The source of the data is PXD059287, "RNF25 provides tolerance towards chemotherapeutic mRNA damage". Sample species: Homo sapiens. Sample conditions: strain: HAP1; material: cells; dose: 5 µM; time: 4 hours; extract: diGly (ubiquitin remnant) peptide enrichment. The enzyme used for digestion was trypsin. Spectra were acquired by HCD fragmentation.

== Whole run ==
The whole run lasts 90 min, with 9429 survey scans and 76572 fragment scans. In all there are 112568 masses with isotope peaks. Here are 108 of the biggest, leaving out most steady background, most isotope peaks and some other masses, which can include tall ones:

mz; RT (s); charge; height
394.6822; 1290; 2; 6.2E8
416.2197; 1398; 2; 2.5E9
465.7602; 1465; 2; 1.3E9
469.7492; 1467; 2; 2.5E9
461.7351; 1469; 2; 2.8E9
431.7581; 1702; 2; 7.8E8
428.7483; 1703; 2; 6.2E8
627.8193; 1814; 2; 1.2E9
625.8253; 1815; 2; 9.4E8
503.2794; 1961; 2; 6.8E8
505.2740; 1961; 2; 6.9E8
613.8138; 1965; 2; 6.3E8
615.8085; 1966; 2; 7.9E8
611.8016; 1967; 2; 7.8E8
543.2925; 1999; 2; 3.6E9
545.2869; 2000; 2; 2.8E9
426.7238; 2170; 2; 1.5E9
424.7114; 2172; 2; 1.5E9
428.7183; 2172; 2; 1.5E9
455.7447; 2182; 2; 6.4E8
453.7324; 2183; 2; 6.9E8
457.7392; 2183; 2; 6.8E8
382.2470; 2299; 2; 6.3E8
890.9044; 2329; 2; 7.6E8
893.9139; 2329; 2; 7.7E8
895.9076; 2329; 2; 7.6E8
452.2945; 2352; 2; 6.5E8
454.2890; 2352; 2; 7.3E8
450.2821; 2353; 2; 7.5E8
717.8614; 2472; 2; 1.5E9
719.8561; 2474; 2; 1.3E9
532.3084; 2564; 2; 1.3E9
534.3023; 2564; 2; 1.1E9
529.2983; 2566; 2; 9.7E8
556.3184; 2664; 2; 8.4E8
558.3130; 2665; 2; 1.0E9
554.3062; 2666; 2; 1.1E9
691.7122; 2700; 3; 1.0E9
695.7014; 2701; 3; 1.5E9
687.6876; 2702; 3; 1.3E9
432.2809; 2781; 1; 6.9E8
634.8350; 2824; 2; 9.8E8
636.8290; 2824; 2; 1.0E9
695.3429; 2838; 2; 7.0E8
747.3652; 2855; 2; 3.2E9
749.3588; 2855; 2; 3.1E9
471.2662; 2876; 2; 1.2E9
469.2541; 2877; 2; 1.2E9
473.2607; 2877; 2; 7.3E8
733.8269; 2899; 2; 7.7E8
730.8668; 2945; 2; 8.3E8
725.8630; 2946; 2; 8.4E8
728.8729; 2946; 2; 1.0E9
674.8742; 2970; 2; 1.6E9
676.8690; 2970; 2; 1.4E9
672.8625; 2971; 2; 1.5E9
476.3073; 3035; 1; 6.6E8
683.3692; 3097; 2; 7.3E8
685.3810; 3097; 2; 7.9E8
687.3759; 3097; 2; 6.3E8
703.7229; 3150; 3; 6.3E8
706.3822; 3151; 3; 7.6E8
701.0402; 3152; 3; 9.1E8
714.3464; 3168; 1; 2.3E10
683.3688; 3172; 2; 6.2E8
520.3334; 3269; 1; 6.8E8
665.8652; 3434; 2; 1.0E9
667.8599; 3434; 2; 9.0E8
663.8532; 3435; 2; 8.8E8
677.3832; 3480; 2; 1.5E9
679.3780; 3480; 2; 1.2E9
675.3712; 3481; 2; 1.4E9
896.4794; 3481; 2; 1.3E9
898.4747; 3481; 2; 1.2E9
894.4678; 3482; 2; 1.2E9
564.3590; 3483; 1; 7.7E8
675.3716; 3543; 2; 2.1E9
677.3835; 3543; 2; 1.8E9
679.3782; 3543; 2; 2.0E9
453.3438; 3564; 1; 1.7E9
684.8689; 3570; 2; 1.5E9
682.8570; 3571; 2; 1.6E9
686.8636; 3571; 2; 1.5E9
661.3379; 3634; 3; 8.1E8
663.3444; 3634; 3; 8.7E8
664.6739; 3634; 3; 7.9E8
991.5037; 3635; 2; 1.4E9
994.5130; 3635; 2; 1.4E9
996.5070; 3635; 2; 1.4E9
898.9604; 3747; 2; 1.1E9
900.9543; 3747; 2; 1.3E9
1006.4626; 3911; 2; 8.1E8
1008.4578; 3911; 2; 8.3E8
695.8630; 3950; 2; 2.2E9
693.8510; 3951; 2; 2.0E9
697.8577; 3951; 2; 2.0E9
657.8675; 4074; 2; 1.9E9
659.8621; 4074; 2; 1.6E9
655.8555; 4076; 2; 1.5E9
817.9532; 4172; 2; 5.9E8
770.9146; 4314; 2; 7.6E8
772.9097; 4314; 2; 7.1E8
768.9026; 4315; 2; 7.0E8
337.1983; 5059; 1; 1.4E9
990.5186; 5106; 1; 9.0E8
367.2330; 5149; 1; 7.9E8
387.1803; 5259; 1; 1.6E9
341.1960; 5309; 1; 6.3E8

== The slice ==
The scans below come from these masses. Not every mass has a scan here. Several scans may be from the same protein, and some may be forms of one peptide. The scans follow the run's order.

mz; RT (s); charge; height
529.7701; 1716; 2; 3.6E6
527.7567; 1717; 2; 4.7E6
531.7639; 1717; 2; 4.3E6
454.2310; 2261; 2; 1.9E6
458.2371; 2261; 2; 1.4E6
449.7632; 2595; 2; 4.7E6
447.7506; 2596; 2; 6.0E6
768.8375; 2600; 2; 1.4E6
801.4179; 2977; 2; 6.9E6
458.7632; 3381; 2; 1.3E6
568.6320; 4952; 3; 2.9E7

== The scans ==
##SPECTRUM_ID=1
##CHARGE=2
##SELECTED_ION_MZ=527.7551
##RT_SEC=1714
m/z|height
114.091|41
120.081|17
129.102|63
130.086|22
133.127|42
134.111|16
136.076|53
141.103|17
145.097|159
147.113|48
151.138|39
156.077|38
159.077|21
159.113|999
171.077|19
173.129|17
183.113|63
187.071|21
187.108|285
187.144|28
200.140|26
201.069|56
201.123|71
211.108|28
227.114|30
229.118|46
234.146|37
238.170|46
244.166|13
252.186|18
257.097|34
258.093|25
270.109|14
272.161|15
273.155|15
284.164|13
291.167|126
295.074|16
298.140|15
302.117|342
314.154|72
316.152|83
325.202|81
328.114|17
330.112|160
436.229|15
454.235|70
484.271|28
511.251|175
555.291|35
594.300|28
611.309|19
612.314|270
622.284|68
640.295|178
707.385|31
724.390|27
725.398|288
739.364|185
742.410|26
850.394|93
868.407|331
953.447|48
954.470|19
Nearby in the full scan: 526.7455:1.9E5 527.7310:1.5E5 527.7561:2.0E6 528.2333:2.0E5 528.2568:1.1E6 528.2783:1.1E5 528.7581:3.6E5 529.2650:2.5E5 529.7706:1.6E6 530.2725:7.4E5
Identified fragments: 129.102 y1-H2O, 130.086 y1-NH3, 136.076 imm Y, 147.113 y1, 159.077 int(EG-CO), 159.113 a2, 187.071 int(EG), 187.108 b2, 201.123 int(VE-CO), 211.108 int(VE-H2O), 229.118 int(VE), 234.146 y2, 273.155 y3-H2O, 291.167 y3, 298.140 b3-H2O, 316.152 b3, 454.235 y4, 511.251 y5, 622.284 y6-H2O, 640.295 y6, 739.364 y7, 850.394 y8-H2O, 868.407 y8
Match: SVEVEGYGSK
Match probability: 99%
Source protein: ATP-dependent RNA helicase DHX30 (DHX30, Q7L2E3)

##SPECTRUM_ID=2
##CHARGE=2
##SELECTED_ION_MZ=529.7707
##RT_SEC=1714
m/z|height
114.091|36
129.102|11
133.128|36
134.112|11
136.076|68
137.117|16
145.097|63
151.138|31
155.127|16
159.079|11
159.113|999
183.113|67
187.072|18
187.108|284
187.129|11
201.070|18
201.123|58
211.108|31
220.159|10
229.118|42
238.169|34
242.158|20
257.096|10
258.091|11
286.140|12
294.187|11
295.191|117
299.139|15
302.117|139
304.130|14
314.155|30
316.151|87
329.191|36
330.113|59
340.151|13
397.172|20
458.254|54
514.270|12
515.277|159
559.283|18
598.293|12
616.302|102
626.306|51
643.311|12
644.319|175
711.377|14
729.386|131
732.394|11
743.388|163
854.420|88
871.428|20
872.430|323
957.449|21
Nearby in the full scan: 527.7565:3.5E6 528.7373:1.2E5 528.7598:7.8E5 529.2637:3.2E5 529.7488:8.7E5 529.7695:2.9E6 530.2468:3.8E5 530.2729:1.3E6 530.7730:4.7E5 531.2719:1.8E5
Against scan 1, the neutral mass is about 4.03 Da heavier. Shared peaks include that scan's b2 and b3. Moved by the same mass: scan 1's y3 to 295.191, y5 to 515.277, y6 to 644.319, y7 to 743.388, y8 to 872.430.
Identified fragments: 133.128 y1-H2O, 134.112 y1-NH3, 136.076 imm Y, 151.138 y1, 159.113 a2, 187.072 int(EG), 187.108 b2, 201.123 int(VE-CO), 211.108 int(VE-H2O), 220.159 y2-H2O, 229.118 int(VE), 238.169 y2, 286.140 int(VEG), 295.191 y3, 316.151 b3, 458.254 y4, 515.277 y5, 626.306 y6-H2O, 644.319 y6, 743.388 y7, 854.420 y8-H2O, 872.430 y8
Match: SVEVEGYGSK(+4.03)
Match probability: 99%
Source protein: ATP-dependent RNA helicase DHX30 (DHX30, Q7L2E3)

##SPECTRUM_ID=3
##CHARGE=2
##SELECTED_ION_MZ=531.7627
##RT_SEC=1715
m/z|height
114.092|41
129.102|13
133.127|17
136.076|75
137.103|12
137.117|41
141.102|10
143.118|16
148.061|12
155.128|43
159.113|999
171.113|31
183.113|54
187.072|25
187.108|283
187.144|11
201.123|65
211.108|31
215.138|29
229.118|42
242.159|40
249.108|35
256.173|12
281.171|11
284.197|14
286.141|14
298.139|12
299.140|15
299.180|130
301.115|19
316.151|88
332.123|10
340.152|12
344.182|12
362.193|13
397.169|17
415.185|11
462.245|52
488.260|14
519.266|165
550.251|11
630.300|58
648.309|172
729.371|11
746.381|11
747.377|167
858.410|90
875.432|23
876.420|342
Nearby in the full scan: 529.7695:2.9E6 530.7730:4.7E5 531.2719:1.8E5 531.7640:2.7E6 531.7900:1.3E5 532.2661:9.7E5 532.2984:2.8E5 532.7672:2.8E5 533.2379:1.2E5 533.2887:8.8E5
Compared with scan 1, this peptide measures about 8.02 Da heavier. Recurring here: that scan's b2 and b3. Moved by the same mass: scan 1's y1 to 155.128, y2 to 242.159, y3 to 299.180, y4 to 462.245, y5 to 519.266.
Identified fragments: 136.076 imm Y, 137.117 y1-H2O, 155.128 y1, 159.113 a2, 187.072 int(EG), 187.108 b2, 201.123 int(VE-CO), 211.108 int(VE-H2O), 229.118 int(VE), 242.159 y2, 281.171 y3-H2O, 286.141 int(VEG), 298.139 b3-H2O, 299.180 y3, 316.151 b3, 415.185 int(EVEG), 462.245 y4, 519.266 y5, 630.300 y6-H2O, 648.309 y6, 729.371 y7-H2O, 747.377 y7, 858.410 y8-H2O, 876.420 y8
Match: SVEVEGYGSK(+8.01)
Match probability: 99%
Source protein: ATP-dependent RNA helicase DHX30 (DHX30, Q7L2E3)

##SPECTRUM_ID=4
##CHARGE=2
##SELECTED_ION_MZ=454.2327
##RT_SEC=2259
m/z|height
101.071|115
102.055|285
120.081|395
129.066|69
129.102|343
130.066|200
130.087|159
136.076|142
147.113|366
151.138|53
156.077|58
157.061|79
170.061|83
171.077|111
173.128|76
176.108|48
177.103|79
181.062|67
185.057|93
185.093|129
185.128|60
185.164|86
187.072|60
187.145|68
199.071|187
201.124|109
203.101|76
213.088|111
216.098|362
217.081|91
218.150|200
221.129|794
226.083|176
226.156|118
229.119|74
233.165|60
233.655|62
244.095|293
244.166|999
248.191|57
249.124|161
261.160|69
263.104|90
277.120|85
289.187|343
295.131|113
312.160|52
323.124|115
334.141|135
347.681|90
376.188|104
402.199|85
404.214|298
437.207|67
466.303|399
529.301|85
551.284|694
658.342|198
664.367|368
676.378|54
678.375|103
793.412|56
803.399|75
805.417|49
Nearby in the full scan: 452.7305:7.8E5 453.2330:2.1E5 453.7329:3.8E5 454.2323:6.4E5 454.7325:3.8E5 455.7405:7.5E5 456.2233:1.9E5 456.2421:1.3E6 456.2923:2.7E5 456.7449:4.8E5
Identified fragments: 102.055 imm E, 120.081 imm F, 129.102 y1-H2O, 130.087 y1-NH3, 147.113 y1, 201.124 y2-NH3, 216.098 a2, 218.150 y2, 226.083 b2-H2O, 244.095 b2, 289.187 y3, 334.141 int(FDA), 376.188 int(LFD), 404.214 y4, 551.284 y5, 664.367 y6, 793.412 y7
Match: NELFDAAK
Match probability: 99%
Source protein: ATP-dependent RNA helicase DHX30 (DHX30, Q7L2E3)

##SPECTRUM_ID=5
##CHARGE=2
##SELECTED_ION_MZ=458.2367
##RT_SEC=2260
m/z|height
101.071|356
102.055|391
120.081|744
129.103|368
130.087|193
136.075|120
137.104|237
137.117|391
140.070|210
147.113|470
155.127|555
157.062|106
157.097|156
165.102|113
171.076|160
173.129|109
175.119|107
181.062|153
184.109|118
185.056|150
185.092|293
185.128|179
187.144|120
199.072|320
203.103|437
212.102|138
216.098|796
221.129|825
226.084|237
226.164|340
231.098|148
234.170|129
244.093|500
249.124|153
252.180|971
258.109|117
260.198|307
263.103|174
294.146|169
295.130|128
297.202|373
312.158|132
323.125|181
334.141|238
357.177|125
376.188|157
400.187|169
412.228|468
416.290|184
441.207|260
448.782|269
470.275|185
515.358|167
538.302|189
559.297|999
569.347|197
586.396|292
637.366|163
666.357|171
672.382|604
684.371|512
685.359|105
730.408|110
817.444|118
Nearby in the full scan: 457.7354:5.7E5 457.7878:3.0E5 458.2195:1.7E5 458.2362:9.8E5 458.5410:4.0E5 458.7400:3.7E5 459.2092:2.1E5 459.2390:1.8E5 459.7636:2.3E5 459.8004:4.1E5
Relative to scan 4, this peptide measures about 8.01 Da heavier. The peaks in common include scan 4's b2. Moved by the same mass: that scan's y2 to 226.164, y3 to 297.202, y4 to 412.228, y5 to 559.297, y6 to 672.382.
Identified fragments: 102.055 imm E, 120.081 imm F, 137.117 y1-H2O, 155.127 y1, 216.098 a2, 226.084 b2-H2O, 226.164 y2, 244.093 b2, 258.109 int(DAA), 297.202 y3, 334.141 int(FDA), 357.177 b3, 376.188 int(LFD), 412.228 y4, 559.297 y5, 672.382 y6
Match: NELFDAAK(+8.01)
Match probability: 99%
Source protein: ATP-dependent RNA helicase DHX30 (DHX30, Q7L2E3)

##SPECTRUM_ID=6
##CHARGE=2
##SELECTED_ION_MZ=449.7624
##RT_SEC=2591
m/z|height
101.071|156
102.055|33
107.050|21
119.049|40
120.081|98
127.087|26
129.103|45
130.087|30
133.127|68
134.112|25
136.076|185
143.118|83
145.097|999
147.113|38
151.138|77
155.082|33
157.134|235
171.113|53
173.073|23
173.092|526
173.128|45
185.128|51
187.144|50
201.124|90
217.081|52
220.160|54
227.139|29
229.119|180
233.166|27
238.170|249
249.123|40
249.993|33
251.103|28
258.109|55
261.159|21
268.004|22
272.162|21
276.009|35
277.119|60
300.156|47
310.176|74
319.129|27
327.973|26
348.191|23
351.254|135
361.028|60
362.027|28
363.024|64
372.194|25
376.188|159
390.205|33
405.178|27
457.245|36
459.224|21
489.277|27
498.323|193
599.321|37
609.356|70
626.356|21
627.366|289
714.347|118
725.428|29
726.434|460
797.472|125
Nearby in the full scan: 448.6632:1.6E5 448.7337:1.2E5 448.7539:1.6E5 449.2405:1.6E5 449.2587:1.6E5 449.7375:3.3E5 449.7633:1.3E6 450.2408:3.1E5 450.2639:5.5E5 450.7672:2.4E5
Identified fragments: 102.055 imm E, 120.081 imm F, 133.127 y1-H2O, 134.112 y1-NH3, 143.118 int(AV-CO), 145.097 a2, 151.138 y1, 155.082 b2-H2O, 171.113 int(AV), 173.092 b2, 173.128 int(LS-CO), 201.124 int(LS), 220.160 y2-H2O, 229.119 int(VE), 233.166 int(FL-CO), 238.170 y2, 249.123 int(EF-CO), 261.159 int(FL), 272.162 b3, 277.119 int(EF), 300.156 int(AVE), 348.191 int(FLS), 351.254 y3, 372.194 int(EFL-H2O), 376.188 int(VEF), 390.205 int(EFL), 498.323 y4, 609.356 y5-H2O, 627.366 y5, 726.434 y6, 797.472 y7
Match: TAVEFLSK(+4.03)
Match probability: 99%
Source protein: ATP-dependent RNA helicase DHX30 (DHX30, Q7L2E3)

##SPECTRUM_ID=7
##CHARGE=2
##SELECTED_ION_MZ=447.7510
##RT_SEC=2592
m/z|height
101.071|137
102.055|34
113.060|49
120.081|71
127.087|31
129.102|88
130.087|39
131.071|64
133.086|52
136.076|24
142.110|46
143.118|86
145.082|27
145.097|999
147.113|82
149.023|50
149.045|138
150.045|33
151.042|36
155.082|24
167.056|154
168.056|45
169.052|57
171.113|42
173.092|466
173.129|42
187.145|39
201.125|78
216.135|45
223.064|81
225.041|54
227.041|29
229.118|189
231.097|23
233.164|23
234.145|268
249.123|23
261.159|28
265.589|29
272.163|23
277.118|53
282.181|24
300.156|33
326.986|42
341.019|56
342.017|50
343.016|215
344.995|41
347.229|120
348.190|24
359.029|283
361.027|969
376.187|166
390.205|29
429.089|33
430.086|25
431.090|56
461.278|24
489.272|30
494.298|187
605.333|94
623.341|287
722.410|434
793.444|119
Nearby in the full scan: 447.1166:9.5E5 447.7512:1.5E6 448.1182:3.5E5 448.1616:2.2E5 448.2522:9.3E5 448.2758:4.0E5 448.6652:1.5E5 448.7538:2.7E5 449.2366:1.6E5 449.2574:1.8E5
Against scan 6, the neutral mass is about 4.02 Da lighter. The peaks in common include that scan's b2 and b3. Moved by the same mass: scan 6's y1 to 147.113, y2 to 234.145, y3 to 347.229, y4 to 494.298, y5 to 623.341.
Identified fragments: 102.055 imm E, 120.081 imm F, 129.102 y1-H2O, 130.087 y1-NH3, 143.118 int(AV-CO), 145.097 a2, 147.113 y1, 155.082 b2-H2O, 171.113 int(AV), 173.092 b2, 173.129 int(LS-CO), 201.125 int(LS), 216.135 y2-H2O, 229.118 int(VE), 233.164 int(FL-CO), 234.145 y2, 249.123 int(EF-CO), 261.159 int(FL), 272.163 b3, 277.118 int(EF), 300.156 int(AVE), 347.229 y3, 348.190 int(FLS), 376.187 int(VEF), 390.205 int(EFL), 489.272 int(VEFL), 494.298 y4, 605.333 y5-H2O, 623.341 y5, 722.410 y6, 793.444 y7
Match: TAVEFLSK
Match probability: 99%
Source protein: ATP-dependent RNA helicase DHX30 (DHX30, Q7L2E3)

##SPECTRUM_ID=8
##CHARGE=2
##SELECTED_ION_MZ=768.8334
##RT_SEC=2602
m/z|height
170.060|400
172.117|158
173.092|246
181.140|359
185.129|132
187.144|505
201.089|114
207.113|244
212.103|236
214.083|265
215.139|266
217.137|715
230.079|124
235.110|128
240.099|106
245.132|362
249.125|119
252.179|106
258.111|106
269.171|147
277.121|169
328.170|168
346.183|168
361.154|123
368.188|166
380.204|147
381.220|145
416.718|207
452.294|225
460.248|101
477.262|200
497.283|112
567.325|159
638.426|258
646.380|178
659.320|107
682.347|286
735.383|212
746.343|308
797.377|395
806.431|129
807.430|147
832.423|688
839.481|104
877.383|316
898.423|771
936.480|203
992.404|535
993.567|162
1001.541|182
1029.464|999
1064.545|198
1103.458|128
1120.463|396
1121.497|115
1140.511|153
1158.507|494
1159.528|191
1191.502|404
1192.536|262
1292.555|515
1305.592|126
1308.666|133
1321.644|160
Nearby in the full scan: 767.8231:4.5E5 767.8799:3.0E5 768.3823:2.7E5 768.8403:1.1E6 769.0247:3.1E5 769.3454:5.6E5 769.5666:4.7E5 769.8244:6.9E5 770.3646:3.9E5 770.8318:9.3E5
Identified fragments: 181.140 y1, 214.083 b3-H2O, 361.154 b4-H2O, 452.294 y4, 567.325 y5, 682.347 y6, 797.377 y7, 898.423 y8, 1029.464 y9, 1140.511 y10-H2O, 1158.507 y10, 1305.592 y11
Match: GSSFEMTDDDSAIR(+6.02)
Match probability: 99%
Source protein: ATP-dependent RNA helicase DHX30 (DHX30, Q7L2E3)

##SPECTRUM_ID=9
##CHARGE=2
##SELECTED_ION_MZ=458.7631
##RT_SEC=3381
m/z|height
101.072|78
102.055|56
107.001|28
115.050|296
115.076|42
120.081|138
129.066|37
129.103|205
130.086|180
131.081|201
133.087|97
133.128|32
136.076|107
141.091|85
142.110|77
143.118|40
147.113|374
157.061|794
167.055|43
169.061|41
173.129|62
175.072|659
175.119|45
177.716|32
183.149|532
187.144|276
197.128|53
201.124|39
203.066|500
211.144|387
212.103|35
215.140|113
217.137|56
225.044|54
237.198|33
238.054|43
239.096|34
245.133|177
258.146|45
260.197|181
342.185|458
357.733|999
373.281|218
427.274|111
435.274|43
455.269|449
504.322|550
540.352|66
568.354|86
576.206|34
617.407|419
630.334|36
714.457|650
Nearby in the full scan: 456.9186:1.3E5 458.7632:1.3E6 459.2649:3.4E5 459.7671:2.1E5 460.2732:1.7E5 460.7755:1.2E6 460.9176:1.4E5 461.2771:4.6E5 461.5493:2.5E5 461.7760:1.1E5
Identified fragments: 129.103 y1-H2O, 130.086 y1-NH3, 147.113 y1, 175.072 a2, 183.149 int(PI-CO), 203.066 b2, 211.144 int(PI), 217.137 int(IM-CO), 245.133 int(IM), 260.197 y2, 342.185 int(PIM), 357.733 y6++, 373.281 y3, 455.269 int(PIML), 504.322 y4, 568.354 int(PIMLL), 617.407 y5, 714.457 y6
Match: SDPIMLLK
Match probability: 99%
Source protein: Pyruvate dehydrogenase E1 component subunit alpha, somatic form, mitochondrial (PDHA1, P08559)

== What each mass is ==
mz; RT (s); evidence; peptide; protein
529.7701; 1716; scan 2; SVEVEGYGSK(+4.03); DHX30
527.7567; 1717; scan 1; SVEVEGYGSK; DHX30
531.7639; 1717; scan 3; SVEVEGYGSK(+8.01); DHX30
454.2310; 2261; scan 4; NELFDAAK; DHX30
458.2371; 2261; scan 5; NELFDAAK(+8.01); DHX30
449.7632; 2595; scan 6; TAVEFLSK(+4.03); DHX30
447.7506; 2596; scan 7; TAVEFLSK; DHX30
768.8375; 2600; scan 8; GSSFEMTDDDSAIR(+6.02); DHX30
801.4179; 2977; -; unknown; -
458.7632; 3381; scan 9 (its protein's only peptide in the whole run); SDPIMLLK; PDHA1 (rests on one peptide)
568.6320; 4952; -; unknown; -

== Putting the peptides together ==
- Scans 1, 2, 3, 4, 5, 6, 7 and 8: 4 peptides of ATP-dependent RNA helicase DHX30 (DHX30, Q7L2E3). These scans cover residues 96-105, 131-138, 224-237 and 831-838 of its 1194 residues.